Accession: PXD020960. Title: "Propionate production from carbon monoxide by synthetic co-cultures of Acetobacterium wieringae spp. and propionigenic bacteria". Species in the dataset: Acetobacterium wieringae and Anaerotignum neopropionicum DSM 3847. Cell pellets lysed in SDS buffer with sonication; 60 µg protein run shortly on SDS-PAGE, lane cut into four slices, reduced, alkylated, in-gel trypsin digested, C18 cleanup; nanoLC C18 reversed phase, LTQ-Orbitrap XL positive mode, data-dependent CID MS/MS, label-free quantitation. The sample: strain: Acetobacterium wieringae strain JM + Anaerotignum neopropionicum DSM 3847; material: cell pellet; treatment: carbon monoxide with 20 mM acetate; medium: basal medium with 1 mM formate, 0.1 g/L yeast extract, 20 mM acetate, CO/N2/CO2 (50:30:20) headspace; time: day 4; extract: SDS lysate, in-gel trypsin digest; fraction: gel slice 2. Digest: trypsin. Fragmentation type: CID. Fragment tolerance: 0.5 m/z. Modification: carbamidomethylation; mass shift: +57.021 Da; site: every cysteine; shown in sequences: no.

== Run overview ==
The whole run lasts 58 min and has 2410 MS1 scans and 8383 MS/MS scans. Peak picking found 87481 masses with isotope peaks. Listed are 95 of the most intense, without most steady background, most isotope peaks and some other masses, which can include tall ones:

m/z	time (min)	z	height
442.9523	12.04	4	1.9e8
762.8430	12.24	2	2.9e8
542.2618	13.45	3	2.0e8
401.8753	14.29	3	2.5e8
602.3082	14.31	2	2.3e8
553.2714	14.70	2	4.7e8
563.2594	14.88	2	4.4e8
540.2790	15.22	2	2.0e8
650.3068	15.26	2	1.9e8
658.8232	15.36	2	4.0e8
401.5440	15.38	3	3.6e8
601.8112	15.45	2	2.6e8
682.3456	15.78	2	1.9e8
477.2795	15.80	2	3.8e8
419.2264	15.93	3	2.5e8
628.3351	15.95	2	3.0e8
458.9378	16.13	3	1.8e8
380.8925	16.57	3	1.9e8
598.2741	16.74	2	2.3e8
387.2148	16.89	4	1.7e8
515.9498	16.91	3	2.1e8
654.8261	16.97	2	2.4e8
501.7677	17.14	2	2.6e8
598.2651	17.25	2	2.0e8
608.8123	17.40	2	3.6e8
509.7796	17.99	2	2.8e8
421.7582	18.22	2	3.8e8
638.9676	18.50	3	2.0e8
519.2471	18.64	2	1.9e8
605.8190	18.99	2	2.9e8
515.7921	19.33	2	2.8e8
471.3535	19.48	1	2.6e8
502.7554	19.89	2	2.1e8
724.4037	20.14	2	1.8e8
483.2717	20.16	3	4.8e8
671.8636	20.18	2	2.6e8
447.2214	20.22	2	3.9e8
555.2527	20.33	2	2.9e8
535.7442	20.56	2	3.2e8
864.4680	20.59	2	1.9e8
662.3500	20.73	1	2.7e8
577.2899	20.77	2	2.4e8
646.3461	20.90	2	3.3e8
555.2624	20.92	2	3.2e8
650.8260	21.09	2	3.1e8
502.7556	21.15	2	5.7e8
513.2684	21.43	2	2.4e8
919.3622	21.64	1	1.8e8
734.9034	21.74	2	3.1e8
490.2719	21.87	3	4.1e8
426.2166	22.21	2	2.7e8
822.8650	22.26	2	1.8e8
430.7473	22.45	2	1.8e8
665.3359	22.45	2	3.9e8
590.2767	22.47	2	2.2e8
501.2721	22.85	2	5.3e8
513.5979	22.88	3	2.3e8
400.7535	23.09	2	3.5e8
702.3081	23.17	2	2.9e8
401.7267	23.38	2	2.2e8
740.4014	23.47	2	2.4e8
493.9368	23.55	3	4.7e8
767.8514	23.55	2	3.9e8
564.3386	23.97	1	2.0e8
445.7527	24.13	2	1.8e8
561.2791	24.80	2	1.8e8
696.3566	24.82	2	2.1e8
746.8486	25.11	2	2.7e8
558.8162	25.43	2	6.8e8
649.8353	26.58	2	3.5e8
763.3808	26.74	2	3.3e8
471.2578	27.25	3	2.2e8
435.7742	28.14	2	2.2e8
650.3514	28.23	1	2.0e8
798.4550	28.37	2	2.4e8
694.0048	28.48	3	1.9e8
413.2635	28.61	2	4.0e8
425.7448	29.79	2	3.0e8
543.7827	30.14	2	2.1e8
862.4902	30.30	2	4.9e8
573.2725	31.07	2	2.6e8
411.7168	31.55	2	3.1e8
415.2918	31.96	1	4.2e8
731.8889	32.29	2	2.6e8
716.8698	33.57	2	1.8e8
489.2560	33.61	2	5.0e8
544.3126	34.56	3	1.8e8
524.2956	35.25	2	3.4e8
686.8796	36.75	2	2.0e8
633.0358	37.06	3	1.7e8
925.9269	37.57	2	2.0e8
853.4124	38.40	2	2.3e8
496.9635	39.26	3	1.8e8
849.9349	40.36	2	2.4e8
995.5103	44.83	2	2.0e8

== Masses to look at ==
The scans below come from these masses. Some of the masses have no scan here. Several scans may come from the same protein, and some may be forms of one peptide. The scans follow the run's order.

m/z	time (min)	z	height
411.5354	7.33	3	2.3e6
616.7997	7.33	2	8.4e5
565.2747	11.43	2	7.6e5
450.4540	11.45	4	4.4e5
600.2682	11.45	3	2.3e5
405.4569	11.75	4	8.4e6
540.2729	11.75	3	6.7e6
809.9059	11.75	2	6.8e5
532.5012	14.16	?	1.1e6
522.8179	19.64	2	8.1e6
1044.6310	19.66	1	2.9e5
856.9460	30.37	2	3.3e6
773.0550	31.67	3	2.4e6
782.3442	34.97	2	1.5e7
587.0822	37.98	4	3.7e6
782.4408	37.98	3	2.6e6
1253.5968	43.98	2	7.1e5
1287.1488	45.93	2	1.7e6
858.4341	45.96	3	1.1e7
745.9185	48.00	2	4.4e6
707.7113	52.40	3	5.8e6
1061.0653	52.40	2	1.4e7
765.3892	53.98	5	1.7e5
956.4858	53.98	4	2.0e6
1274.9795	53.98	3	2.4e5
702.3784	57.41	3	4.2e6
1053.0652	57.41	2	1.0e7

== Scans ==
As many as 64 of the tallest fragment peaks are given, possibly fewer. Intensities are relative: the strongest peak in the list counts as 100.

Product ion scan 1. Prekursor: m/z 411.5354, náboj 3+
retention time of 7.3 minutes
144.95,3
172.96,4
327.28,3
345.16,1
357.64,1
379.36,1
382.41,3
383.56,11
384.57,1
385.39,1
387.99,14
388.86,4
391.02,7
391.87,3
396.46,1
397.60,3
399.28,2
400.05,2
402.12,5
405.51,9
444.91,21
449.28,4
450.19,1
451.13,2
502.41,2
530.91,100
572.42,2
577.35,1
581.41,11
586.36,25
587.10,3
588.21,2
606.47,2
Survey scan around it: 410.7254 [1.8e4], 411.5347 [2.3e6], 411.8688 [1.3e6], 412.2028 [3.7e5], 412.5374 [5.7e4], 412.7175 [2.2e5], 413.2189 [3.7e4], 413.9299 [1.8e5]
Best match: ATGDNRAEEAAK - 99%
Source protein: Cell division protein FtsZ (ftsZ, A0A1F2PHG6)
Fragment assignments: 172.96 [b2]; 387.99 [y7²⁺ or y11³⁺]; 405.51 [parent-H2O³⁺]; 444.91 [y8²⁺]; 530.91 [y10²⁺]; 572.42 [y11-H2O²⁺]; 581.41 [y11²⁺]

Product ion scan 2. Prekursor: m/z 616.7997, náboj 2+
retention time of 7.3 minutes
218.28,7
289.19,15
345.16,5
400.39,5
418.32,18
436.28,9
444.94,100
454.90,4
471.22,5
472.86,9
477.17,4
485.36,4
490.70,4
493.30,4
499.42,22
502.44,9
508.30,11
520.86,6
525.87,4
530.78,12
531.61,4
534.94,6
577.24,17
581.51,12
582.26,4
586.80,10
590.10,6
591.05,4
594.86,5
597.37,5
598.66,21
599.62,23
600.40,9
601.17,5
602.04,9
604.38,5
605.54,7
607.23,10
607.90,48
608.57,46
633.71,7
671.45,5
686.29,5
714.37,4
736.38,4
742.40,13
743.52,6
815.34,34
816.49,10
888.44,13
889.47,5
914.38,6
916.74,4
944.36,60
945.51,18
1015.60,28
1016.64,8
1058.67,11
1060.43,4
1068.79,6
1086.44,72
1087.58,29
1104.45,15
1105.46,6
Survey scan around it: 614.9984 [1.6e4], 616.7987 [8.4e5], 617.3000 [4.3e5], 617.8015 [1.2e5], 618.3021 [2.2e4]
The same neutral mass as scan 1, at another charge and at about the same time. Shared peaks include scan 1's y8²⁺, y10²⁺ and y11²⁺.
Best match: ATGDNRAEEAAK - 99%
Source protein: Cell division protein FtsZ (ftsZ, A0A1F2PHG6)
Fragment assignments: 218.28 [y2]; 289.19 [y3]; 345.16 [b4]; 418.32 [y4]; 444.94 [y8²⁺]; 472.86 [b9²⁺]; 502.44 [y9²⁺]; 508.30 [b10²⁺]; 530.78 [y10²⁺]; 581.51 [y11²⁺]; 597.37 [b6-H2O]; 607.90 [parent-H2O²⁺]; 686.29 [b7]; 815.34 [b8]; 816.49 [b8 iso1]; 888.44 [y8]; 889.47 [y8 iso1]; 944.36 [b9]; 945.51 [b9 iso1]; 1060.43 [y10]; 1086.44 [b11]; 1087.58 [b11 iso1]

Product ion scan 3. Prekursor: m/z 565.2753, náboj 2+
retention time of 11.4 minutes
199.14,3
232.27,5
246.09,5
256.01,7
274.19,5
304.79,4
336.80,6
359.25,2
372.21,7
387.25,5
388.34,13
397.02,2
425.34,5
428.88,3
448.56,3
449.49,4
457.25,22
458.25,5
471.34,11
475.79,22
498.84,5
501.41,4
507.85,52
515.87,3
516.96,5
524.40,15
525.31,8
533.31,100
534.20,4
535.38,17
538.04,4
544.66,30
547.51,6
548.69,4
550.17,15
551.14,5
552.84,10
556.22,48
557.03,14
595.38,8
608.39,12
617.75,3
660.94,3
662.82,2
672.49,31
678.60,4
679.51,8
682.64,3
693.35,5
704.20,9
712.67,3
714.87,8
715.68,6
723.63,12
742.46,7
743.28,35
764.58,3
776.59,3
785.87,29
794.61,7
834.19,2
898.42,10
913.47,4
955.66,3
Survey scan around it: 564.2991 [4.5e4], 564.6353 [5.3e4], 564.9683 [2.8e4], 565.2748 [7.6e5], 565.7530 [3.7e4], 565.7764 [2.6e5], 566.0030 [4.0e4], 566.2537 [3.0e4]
Best match: DTGLAHM(+15.99)GVGR - 99%
Source protein: Cell division protein FtsZ (ftsZ, A0A1F2PHG6)
Fragment assignments: 199.14 [b2-H2O]; 232.27 [y2]; 274.19 [b3]; 336.80 [y6²⁺]; 359.25 [a4]; 387.25 [b4]; 388.34 [y4]; 457.25 [y9²⁺]; 507.85 [y10²⁺]; 535.38 [y5]; 556.22 [parent-H2O²⁺]; 595.38 [b6]; 672.49 [y6]; 742.46 [b7]; 743.28 [y7]; 898.42 [b9]; 913.47 [y9]; 955.66 [b10]

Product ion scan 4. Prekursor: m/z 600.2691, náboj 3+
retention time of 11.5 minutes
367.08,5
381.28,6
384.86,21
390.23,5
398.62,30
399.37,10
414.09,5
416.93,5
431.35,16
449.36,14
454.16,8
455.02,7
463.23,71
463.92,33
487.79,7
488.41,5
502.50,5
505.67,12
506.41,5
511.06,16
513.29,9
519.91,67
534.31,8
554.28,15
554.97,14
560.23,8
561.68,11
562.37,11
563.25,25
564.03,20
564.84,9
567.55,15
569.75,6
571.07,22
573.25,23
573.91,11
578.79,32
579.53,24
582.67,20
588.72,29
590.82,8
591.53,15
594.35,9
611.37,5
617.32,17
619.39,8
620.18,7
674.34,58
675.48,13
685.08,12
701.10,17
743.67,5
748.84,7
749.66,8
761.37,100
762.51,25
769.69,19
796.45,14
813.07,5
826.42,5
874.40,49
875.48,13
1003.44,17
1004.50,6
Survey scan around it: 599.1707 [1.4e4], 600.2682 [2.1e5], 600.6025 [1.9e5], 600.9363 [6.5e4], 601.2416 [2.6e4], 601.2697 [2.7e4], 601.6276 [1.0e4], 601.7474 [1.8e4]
Best match: M(+15.99)NHYPHELSGGEQQR - 99%
Source protein: Cell division ATP-binding protein FtsE (ftsE, A0A1F2PG93)
Fragment assignments: 398.62 [b6²⁺]; 431.35 [y3]; 454.16 [b7-H2O²⁺]; 463.23 [b7²⁺]; 502.50 [y9²⁺]; 519.91 [b8²⁺]; 554.28 [b9-H2O²⁺]; 560.23 [y4]; 563.25 [b9²⁺]; 571.07 [y10²⁺]; 594.35 [parent-H2O³⁺]; 617.32 [y5]; 619.39 [y11²⁺]; 674.34 [y6]; 675.48 [y6 iso1]; 685.08 [b12²⁺]; 701.10 [y12²⁺]; 748.84 [b13²⁺]; 761.37 [y7]; 762.51 [y7 iso1]; 769.69 [y13²⁺]; 796.45 [b6]; 813.07 [b14²⁺]; 826.42 [y14²⁺]; 874.40 [y8]; 875.48 [y8 iso1]; 1003.44 [y9]; 1004.50 [y9 iso1]

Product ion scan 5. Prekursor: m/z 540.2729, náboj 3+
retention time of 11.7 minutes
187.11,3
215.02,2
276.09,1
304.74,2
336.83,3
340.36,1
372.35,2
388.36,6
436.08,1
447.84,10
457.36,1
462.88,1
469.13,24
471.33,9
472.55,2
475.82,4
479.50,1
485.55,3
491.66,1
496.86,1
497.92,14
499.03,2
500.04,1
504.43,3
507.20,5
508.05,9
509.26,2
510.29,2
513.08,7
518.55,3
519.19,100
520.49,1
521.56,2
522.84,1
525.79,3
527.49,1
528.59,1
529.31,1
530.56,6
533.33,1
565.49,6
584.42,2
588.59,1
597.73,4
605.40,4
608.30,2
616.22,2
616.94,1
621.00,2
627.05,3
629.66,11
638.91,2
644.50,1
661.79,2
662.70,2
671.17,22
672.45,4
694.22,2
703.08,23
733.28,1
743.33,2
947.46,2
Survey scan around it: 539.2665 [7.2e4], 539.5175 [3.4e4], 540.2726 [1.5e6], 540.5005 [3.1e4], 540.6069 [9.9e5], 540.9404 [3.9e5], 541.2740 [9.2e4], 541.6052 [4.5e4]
Against scan 3, the neutral mass is about 489.26 Da heavier. The peaks in common include that scan's y4, y6, y6²⁺ and y10²⁺.
Best match: TIM(+15.99)KDTGLAHM(+15.99)GVGR - 98%
Source protein: Cell division protein FtsZ (ftsZ, A0A1F2PHG6)
Fragment assignments: 187.11 [a2]; 336.83 [y6²⁺]; 372.35 [y7²⁺]; 388.36 [y4]; 469.13 [y13³⁺]; 508.05 [y10²⁺]; 565.49 [y11²⁺]; 605.40 [b5]; 629.66 [y12²⁺]; 672.45 [y6]; 703.08 [y13²⁺]

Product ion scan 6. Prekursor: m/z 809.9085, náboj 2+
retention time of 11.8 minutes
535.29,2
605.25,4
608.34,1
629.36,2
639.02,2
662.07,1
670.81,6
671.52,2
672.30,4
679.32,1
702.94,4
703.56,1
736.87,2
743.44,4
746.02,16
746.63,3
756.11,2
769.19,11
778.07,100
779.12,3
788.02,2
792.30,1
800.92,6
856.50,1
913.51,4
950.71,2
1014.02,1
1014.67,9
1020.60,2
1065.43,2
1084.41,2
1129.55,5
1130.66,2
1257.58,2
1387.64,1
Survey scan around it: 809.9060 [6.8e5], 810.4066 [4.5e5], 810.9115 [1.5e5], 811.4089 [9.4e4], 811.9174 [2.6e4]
The same neutral mass as scan 5, in a different charge state and at about the same time. Shared peaks include that scan's b5, y6 and y13²⁺.
Best match: TIM(+15.99)KDTGLAHM(+15.99)GVGR - 99%
Source protein: Cell division protein FtsZ (ftsZ, A0A1F2PHG6)
Fragment assignments: 535.29 [y5]; 605.25 [b5]; 672.30 [y6]; 702.94 [y13²⁺]; 743.44 [y7]; 800.92 [parent-H2O²⁺]; 913.51 [y9]; 1014.67 [y10]; 1129.55 [y11]; 1130.66 [y11 iso1]

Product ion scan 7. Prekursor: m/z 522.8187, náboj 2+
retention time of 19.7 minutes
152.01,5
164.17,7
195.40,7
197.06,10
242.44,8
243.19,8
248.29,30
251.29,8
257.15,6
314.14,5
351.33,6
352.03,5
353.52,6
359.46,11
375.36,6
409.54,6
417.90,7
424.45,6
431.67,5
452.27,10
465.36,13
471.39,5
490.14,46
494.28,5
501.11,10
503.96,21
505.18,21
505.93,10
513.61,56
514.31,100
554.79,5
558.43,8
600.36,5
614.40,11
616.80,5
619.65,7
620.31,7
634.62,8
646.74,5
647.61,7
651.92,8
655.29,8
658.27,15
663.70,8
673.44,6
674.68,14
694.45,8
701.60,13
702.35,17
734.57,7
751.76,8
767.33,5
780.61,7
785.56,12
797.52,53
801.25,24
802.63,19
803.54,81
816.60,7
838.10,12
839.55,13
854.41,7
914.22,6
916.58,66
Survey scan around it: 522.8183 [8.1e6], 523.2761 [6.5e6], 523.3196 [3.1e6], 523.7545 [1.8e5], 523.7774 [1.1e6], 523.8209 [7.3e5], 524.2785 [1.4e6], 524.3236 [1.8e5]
Best match: KIEALLETK - 95%
Source protein: Chaperone protein DnaK (FXB42_08935, A0A5D0WNT7)
Fragment assignments: 242.44 [b2]; 248.29 [y2]; 424.45 [b4-H2O]; 490.14 [y4]; 514.31 [parent-H2O²⁺]; 674.68 [y6]; 780.61 [b7-NH3]; 785.56 [y7-H2O]; 797.52 [b7]; 803.54 [y7]; 916.58 [y8]

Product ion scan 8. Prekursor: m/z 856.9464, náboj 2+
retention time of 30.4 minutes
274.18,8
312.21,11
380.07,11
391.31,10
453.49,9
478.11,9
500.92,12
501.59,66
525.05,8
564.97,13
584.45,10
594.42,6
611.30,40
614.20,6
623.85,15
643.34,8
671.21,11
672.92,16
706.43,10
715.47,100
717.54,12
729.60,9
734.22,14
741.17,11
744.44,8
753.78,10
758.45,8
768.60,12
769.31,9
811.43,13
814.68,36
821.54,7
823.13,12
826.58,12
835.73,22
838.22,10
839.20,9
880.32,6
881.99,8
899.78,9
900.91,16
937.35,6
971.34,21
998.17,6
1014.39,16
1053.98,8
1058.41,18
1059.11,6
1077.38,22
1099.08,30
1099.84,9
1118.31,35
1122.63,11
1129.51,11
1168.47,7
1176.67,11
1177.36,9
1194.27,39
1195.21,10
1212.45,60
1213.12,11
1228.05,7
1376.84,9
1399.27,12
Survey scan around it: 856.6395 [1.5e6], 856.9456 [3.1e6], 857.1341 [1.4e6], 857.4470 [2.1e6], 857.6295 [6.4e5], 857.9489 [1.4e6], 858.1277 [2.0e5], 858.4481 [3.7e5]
Best match: LQENVDSLVTIPNDR - 70%
Source protein: Cell division protein FtsZ (ftsZ, A0A1F2PHG6), if the peptide is right
Fragment assignments: 500.92 [y4]; 614.20 [y5]; 671.21 [a6]; 715.47 [y6]; 769.31 [b7-NH3]; 814.68 [y7]; 998.17 [b9]; 1014.39 [y9]; 1129.51 [y10]; 1212.45 [b11]

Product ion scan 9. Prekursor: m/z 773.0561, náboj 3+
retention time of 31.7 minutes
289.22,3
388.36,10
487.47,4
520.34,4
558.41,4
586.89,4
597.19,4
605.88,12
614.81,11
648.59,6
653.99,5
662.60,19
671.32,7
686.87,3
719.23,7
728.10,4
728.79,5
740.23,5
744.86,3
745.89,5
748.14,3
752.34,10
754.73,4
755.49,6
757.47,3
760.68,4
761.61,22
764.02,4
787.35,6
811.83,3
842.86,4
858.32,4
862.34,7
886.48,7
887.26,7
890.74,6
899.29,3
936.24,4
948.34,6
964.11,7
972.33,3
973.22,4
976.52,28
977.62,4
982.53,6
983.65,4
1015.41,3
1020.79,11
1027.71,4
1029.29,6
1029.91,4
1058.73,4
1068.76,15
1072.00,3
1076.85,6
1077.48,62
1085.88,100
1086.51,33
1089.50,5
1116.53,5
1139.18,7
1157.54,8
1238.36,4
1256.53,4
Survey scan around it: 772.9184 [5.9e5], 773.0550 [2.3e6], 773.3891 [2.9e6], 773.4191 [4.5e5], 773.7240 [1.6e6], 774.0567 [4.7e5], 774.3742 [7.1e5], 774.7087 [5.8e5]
Best match: unassigned

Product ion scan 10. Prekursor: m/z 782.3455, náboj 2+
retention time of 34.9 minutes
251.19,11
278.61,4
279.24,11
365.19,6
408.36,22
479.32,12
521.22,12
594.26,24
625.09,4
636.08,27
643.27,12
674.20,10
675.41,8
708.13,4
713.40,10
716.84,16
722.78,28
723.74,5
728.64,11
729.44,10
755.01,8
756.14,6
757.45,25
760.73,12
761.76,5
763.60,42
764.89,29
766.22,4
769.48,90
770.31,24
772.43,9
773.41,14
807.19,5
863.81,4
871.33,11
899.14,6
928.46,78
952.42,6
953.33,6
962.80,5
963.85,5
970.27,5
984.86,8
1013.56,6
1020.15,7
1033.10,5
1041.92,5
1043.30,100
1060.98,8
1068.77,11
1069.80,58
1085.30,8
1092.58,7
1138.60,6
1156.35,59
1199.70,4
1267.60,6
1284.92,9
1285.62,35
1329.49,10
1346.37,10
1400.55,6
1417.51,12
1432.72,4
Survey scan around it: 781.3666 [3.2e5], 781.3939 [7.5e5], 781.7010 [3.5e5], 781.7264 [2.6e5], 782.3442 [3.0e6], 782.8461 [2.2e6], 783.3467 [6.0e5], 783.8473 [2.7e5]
Best match: MFELDGNYDNFAK - 99%
Source protein: Cell division protein FtsZ (ftsZ, A0A1F2PHG6)
Fragment assignments: 251.19 [a2]; 279.24 [b2]; 365.19 [y3]; 408.36 [b3]; 479.32 [y4]; 521.22 [b4]; 594.26 [y5]; 636.08 [b5]; 643.27 [y11²⁺]; 716.84 [y12²⁺]; 757.45 [y6]; 773.41 [parent-H2O²⁺]; 807.19 [b7]; 871.33 [y7]; 928.46 [y8]; 952.42 [b8-H2O]; 970.27 [b8]; 1043.30 [y9]; 1085.30 [b9]; 1138.60 [y10-H2O]; 1156.35 [y10]; 1267.60 [y11-H2O]; 1285.62 [y11]; 1329.49 [b11-NH3]; 1346.37 [b11]; 1400.55 [b12-NH3]; 1417.51 [b12]; 1432.72 [y12]

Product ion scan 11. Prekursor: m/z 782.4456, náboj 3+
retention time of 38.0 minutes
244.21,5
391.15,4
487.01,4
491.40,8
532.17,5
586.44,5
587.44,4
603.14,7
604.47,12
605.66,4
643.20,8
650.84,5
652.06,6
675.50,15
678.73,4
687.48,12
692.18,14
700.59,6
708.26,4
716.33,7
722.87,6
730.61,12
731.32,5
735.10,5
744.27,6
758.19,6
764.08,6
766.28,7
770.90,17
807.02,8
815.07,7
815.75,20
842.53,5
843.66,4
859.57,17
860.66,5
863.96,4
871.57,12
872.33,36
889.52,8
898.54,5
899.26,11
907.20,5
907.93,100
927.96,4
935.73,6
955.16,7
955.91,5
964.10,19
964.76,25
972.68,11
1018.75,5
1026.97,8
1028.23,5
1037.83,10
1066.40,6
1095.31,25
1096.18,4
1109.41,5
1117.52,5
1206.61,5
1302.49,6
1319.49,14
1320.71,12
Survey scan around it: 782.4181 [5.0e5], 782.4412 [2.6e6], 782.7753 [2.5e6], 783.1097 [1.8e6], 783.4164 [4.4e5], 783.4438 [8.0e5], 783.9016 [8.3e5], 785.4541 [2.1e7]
Best match: GVDFIAINTDKQALALALSEKK - 99%
Source protein: Cell division protein FtsZ (ftsZ, A0A1F2PHG6)
Fragment assignments: 244.21 [a3]; 487.01 [y9²⁺]; 491.40 [y4]; 604.47 [y5]; 605.66 [y5 iso1]; 652.06 [b12²⁺]; 675.50 [y6]; 687.48 [b13²⁺]; 692.18 [y19³⁺]; 730.61 [y20³⁺]; 770.90 [b15-H2O²⁺ or b15-NH3²⁺]; 815.75 [y15²⁺]; 842.53 [y8-NH3]; 859.57 [y8]; 860.66 [y8 iso1]; 871.57 [b17²⁺]; 872.33 [y16²⁺]; 907.93 [y17²⁺]; 955.16 [y18-H2O²⁺]; 964.10 [y18²⁺]; 972.68 [y9]; 1037.83 [y19²⁺]; 1095.31 [y20²⁺]

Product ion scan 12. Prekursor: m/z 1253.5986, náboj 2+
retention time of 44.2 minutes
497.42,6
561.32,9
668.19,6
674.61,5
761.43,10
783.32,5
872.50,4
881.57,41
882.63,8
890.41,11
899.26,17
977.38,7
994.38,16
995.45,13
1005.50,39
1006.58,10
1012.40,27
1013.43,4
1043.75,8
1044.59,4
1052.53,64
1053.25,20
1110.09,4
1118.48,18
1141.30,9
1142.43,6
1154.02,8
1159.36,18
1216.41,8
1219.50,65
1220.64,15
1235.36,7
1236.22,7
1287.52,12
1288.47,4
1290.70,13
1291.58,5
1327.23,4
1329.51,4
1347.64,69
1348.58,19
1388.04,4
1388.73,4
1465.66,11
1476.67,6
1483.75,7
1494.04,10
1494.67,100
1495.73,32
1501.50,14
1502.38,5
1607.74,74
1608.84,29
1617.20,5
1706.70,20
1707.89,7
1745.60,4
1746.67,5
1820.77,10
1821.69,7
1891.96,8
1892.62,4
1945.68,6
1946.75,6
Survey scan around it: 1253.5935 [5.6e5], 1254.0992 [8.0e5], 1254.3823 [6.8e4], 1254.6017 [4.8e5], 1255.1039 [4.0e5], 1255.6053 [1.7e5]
Best match: EASDPDANVIFGATIDESLGDEIK - 99%
Source protein: Cell division protein FtsZ (ftsZ, A0A1F2PHG6)
Fragment assignments: 561.32 [y5]; 668.19 [b7-H2O]; 761.43 [y7]; 783.32 [b8-NH3]; 872.50 [y8-H2O]; 890.41 [y8]; 899.26 [b9]; 994.38 [b10-H2O]; 1005.50 [y9]; 1006.58 [y9 iso1]; 1012.40 [b10]; 1013.43 [b10 iso1]; 1052.53 [y20²⁺]; 1110.09 [y21²⁺]; 1118.48 [y10]; 1141.30 [b11-H2O]; 1154.02 [y22²⁺]; 1159.36 [b11]; 1216.41 [b12]; 1219.50 [y11]; 1220.64 [y11 iso1]; 1287.52 [b13]; 1288.47 [b13 iso1]; 1290.70 [y12]; 1291.58 [y12 iso1]; 1329.51 [y13-H2O]; 1347.64 [y13]; 1348.58 [y13 iso1]; 1388.73 [b14]; 1476.67 [y14-H2O]; 1483.75 [b15-H2O]; 1494.67 [y14]; 1495.73 [y14 iso1]; 1501.50 [b15]; 1502.38 [b15 iso1]; 1607.74 [y15]; 1608.84 [y15 iso1]; 1706.70 [y16]; 1707.89 [y16 iso1]; 1745.60 [b17]; 1746.67 [b17 iso1]; 1820.77 [y17]; 1821.69 [y17 iso1]; 1891.96 [y18]; 1945.68 [b19]; 1946.75 [b19 iso1]

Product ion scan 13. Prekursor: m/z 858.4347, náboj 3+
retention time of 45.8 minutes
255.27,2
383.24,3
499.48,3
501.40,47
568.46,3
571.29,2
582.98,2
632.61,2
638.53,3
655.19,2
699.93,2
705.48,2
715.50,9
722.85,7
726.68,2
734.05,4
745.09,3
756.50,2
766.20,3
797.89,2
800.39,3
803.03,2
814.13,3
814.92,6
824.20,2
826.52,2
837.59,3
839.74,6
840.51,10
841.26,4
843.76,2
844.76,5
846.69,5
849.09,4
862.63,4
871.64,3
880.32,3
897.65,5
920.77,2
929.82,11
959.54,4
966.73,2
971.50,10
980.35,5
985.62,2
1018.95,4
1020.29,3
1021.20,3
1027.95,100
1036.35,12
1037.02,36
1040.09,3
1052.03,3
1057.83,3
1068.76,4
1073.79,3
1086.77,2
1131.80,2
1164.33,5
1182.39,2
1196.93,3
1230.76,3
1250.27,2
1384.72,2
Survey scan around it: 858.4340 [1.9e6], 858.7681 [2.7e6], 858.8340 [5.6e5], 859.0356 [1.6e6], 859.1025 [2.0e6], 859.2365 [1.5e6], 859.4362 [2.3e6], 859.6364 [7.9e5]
Best match: NAQIASEFLQENVDSLVTIPNDR - 60%
Source protein: Cell division protein FtsZ (ftsZ, A0A1F2PHG6), if the peptide is right
Fragment assignments: 501.40 [y4]; 568.46 [b6-NH3]; 715.50 [y6]; 824.20 [b15²⁺]; 971.50 [b18-H2O²⁺]; 1027.95 [b19-H2O²⁺]; 1037.02 [b19²⁺]

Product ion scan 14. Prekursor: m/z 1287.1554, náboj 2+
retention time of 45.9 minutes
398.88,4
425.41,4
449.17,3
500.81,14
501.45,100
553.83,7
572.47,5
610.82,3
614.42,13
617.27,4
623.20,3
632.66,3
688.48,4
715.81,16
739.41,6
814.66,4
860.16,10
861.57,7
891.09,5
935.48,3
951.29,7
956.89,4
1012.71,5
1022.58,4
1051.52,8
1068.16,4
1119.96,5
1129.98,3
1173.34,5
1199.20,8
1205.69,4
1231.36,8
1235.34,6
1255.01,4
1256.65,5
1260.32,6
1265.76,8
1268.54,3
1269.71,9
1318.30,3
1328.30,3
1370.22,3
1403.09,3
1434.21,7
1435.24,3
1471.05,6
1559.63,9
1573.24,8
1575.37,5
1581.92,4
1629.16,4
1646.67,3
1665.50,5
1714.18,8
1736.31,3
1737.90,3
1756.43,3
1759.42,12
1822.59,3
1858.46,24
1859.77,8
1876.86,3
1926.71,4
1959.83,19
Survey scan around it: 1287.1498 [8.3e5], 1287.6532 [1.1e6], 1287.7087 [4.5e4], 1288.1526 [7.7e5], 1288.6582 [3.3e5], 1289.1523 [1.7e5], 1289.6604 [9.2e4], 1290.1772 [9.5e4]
Best match: NAQIASEFLQENVDSLVTIPNDR - 90%
Source protein: Cell division protein FtsZ (ftsZ, A0A1F2PHG6)
Fragment assignments: 501.45 [y4]; 614.42 [y5]; 1231.36 [b11]; 1559.63 [b14]; 1646.67 [b15]; 1859.77 [y16]; 1959.83 [b18]

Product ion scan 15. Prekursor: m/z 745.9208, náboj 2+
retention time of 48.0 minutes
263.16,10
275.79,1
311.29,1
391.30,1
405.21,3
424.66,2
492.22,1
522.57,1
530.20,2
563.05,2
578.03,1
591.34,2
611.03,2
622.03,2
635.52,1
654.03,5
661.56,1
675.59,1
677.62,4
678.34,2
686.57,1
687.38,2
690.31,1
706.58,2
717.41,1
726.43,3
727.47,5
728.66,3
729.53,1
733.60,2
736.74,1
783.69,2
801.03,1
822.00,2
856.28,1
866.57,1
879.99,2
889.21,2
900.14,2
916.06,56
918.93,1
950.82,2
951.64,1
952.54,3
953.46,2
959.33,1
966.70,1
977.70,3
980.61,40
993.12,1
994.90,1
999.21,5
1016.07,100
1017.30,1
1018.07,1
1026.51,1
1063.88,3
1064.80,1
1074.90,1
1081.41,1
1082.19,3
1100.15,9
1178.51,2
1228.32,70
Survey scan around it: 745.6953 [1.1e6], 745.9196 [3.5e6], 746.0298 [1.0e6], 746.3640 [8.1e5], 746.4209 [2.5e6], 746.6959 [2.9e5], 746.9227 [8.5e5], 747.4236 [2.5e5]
Best match: DMGILTIGVVTKPF - 98%
Source protein: Cell division protein FtsZ (ftsZ, A0A1F2PHG6)
Fragment assignments: 263.16 [y2]; 900.14 [b9]; 999.21 [b10]; 1082.19 [b11-H2O]; 1100.15 [b11]; 1228.32 [b12]

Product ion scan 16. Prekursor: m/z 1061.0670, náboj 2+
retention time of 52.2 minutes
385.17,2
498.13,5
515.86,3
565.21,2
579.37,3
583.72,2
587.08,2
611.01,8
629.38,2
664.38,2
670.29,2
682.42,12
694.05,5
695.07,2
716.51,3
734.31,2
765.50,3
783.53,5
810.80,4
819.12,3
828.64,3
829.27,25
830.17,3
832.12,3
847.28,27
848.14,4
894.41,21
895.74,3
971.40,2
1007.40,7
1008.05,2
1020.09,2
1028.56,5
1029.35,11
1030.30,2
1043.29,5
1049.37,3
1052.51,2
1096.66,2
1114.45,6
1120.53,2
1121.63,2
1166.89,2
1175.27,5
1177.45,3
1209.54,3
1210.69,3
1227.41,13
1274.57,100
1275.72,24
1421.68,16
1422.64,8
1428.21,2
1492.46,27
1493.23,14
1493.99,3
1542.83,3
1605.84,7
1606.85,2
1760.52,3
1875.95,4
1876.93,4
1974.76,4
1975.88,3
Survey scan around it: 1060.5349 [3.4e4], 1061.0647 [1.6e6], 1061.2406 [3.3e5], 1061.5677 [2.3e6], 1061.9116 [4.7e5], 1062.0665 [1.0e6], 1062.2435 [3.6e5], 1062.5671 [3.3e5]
Best match: SISDLIAM(+15.99)PGLISLDFADVK - 99%
Source protein: Cell division protein FtsZ (ftsZ, A0A1F2PHG6)
Fragment assignments: 385.17 [b4-H2O]; 498.13 [b5-H2O]; 579.37 [y5]; 611.01 [b6-H2O]; 682.42 [b7-H2O]; 694.05 [y6]; 695.07 [y6 iso1]; 829.27 [b8-H2O]; 830.17 [b8-H2O iso1]; 847.28 [b8]; 848.14 [b8 iso1]; 894.41 [y8]; 1007.40 [y9]; 1114.45 [b11]; 1120.53 [y10]; 1177.45 [y11]; 1209.54 [b12-H2O]; 1227.41 [b12]; 1274.57 [y12]; 1275.72 [y12 iso1]; 1421.68 [y13]; 1422.64 [y13 iso1]; 1492.46 [y14]; 1542.83 [b15]; 1605.84 [y15]; 1606.85 [y15 iso1]; 1875.95 [b18]; 1876.93 [b18 iso1]; 1974.76 [b19]; 1975.88 [b19 iso1]

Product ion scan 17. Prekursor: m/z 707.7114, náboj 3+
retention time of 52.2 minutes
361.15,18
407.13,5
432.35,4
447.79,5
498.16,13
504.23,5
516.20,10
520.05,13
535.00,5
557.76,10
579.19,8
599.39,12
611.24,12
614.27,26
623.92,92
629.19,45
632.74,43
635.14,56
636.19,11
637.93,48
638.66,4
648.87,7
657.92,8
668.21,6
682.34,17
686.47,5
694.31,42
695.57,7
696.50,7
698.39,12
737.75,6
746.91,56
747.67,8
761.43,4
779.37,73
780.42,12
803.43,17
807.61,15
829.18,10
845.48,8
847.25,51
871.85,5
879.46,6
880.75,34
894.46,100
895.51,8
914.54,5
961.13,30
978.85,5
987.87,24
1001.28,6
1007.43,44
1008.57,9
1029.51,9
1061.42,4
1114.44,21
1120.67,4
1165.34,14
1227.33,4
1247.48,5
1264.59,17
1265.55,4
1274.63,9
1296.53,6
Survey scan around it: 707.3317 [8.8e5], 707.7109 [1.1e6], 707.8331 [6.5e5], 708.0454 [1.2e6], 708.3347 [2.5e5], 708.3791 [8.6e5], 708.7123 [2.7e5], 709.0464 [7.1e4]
Same neutral mass as scan 16, in a different charge state and at about the same time. The peaks in common include scan 16's b8, b11, y5, y6, y8, y9, y10 and y12.
Best match: SISDLIAM(+15.99)PGLISLDFADVK - 99%
Source protein: Cell division protein FtsZ (ftsZ, A0A1F2PHG6)
Fragment assignments: 361.15 [y3]; 432.35 [y4]; 447.79 [y8²⁺]; 498.16 [b5-H2O]; 504.23 [y9²⁺]; 516.20 [b5]; 557.76 [b11²⁺]; 579.19 [y5]; 611.24 [b6-H2O]; 614.27 [b12²⁺]; 629.19 [b6]; 637.93 [y12²⁺]; 648.87 [b13-H2O²⁺]; 657.92 [b13²⁺]; 682.34 [b7-H2O]; 694.31 [y6]; 746.91 [y14²⁺]; 803.43 [y15²⁺]; 845.48 [b16²⁺]; 847.25 [b8]; 871.85 [b17-H2O²⁺]; 880.75 [b17²⁺]; 894.46 [y8]; 895.51 [y8 iso1]; 961.13 [y18²⁺]; 987.87 [b19²⁺]; 1001.28 [b10]; 1007.43 [y9]; 1008.57 [y9 iso1]; 1114.44 [b11]; 1120.67 [y10]; 1274.63 [y12]; 1296.53 [b13-H2O]

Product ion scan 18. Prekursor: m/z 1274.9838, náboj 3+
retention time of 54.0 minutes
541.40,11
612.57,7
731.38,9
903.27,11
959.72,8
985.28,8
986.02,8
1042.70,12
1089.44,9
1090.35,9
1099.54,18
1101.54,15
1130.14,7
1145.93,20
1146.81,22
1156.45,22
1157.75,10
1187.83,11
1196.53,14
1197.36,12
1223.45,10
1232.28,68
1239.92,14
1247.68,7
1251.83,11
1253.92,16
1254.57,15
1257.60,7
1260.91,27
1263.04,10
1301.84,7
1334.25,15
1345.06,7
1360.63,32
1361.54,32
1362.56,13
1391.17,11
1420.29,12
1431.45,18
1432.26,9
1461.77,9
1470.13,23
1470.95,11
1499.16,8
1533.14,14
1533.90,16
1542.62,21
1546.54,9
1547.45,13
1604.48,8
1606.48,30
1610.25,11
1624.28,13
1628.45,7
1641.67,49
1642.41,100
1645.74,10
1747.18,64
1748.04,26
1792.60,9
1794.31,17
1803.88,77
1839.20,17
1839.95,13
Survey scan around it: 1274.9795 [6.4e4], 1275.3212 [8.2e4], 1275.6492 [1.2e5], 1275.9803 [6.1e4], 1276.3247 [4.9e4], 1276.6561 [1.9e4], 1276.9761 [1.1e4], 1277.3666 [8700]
Best match: AAEESKDAIADMIKDTDLLFLTAGM(+15.99)GGGTGSGAAPIIAK - 99%
Source protein: Cell division protein FtsZ (ftsZ, A0A1F2PHG6)
Fragment assignments: 541.40 [y5]; 612.57 [y6]; 731.38 [b7]; 959.72 [b18²⁺]; 985.28 [y11]; 1042.70 [y12]; 1089.44 [b20²⁺]; 1099.54 [y13]; 1101.54 [b11]; 1145.93 [b21²⁺]; 1156.45 [y14]; 1196.53 [b22²⁺]; 1232.28 [b23²⁺ or b12]; 1239.92 [y26²⁺]; 1260.91 [b24²⁺]; 1334.25 [b25²⁺]; 1360.63 [y16]; 1361.54 [y16 iso1]; 1391.17 [b27²⁺]; 1431.45 [y17]; 1432.26 [y17 iso1]; 1470.13 [b29²⁺]; 1499.16 [b30²⁺]; 1533.14 [b31-H2O²⁺]; 1542.62 [b31²⁺]; 1546.54 [y32²⁺]; 1604.48 [y33²⁺]; 1606.48 [b33²⁺]; 1641.67 [b34²⁺]; 1645.74 [y19]; 1747.18 [b36²⁺]; 1794.31 [b37-H2O²⁺]; 1803.88 [b37²⁺]; 1839.20 [b38²⁺]

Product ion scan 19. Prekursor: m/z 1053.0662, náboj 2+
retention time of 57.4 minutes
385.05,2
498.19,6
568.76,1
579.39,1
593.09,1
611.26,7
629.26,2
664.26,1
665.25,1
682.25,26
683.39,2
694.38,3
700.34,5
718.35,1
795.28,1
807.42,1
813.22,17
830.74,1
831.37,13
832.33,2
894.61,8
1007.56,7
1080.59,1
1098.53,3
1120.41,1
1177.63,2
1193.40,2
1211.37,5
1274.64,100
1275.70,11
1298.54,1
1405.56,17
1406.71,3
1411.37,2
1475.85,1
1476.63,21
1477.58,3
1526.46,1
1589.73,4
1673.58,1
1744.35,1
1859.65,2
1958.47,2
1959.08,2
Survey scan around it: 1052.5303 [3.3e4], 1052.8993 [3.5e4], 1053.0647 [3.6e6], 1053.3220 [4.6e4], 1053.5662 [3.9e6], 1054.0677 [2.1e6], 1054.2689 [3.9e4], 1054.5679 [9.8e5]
Relative to scan 17, this peptide measures about 15.99 Da lighter. The peaks in common include that scan's b6, y6, y8, y9 and y12. Moved by the same mass: that scan's b8 to 831.37, b11 to 1098.53.
Best match: SISDLIAMPGLISLDFADVK - 99%
Source protein: Cell division protein FtsZ (ftsZ, A0A1F2PHG6)
Fragment assignments: 498.19 [b5-H2O]; 611.26 [b6-H2O]; 629.26 [b6]; 682.25 [b7-H2O]; 683.39 [b7-H2O iso1]; 694.38 [y6]; 700.34 [b7]; 807.42 [y7]; 813.22 [b8-H2O]; 831.37 [b8]; 832.33 [b8 iso1]; 894.61 [y8]; 1007.56 [y9]; 1098.53 [b11]; 1193.40 [b12-H2O]; 1211.37 [b12]; 1274.64 [y12]; 1275.70 [y12 iso1]; 1405.56 [y13]; 1406.71 [y13 iso1]; 1476.63 [y14]; 1477.58 [y14 iso1]; 1589.73 [y15]; 1859.65 [b18]

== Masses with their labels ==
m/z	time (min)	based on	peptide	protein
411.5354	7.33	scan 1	ATGDNRAEEAAK	ftsZ
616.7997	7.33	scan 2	ATGDNRAEEAAK	ftsZ
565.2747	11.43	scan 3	DTGLAHM(+15.99)GVGR	ftsZ
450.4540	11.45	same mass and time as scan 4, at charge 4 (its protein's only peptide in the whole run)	M(+15.99)NHYPHELSGGEQQR	ftsE (rests on one peptide)
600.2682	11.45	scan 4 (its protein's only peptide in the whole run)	M(+15.99)NHYPHELSGGEQQR	ftsE (rests on one peptide)
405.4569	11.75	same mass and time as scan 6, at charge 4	TIM(+15.99)KDTGLAHM(+15.99)GVGR	ftsZ
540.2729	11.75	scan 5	TIM(+15.99)KDTGLAHM(+15.99)GVGR	ftsZ
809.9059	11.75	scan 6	TIM(+15.99)KDTGLAHM(+15.99)GVGR	ftsZ
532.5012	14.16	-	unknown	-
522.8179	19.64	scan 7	KIEALLETK	Chaperone protein DnaK (A0A5D0WNT7)
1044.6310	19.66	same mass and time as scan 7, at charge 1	KIEALLETK	Chaperone protein DnaK (A0A5D0WNT7)
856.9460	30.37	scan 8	LQENVDSLVTIPNDR (uncertain)	ftsZ, if the peptide is right
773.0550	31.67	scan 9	unknown	-
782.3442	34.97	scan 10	MFELDGNYDNFAK	ftsZ
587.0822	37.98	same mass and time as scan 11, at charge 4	GVDFIAINTDKQALALALSEKK	ftsZ
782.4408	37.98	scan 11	GVDFIAINTDKQALALALSEKK	ftsZ
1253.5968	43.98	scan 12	EASDPDANVIFGATIDESLGDEIK	ftsZ
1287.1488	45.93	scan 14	NAQIASEFLQENVDSLVTIPNDR	ftsZ
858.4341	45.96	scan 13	NAQIASEFLQENVDSLVTIPNDR (uncertain)	ftsZ, if the peptide is right
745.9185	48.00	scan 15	DMGILTIGVVTKPF	ftsZ
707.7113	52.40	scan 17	SISDLIAM(+15.99)PGLISLDFADVK	ftsZ
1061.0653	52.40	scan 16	SISDLIAM(+15.99)PGLISLDFADVK	ftsZ
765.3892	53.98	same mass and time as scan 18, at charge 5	AAEESKDAIADMIKDTDLLFLTAGM(+15.99)GGGTGSGAAPIIAK	ftsZ
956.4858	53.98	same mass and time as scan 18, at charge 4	AAEESKDAIADMIKDTDLLFLTAGM(+15.99)GGGTGSGAAPIIAK	ftsZ
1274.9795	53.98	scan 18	AAEESKDAIADMIKDTDLLFLTAGM(+15.99)GGGTGSGAAPIIAK	ftsZ
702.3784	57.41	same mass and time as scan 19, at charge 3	SISDLIAMPGLISLDFADVK	ftsZ
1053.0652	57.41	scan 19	SISDLIAMPGLISLDFADVK	ftsZ

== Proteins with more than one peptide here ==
- Scans 1, 2, 3, 5, 6, 10, 11, 12, 14, 15, 16, 17, 18 and 19: 10 peptides of Cell division protein FtsZ (ftsZ, A0A1F2PHG6). These scans cover residues 1-13, 37-58, 81-119, 123-136, 146-168, 196-242 and 284-307 of its 350 residues. Scans 8 and 13 may belong here too.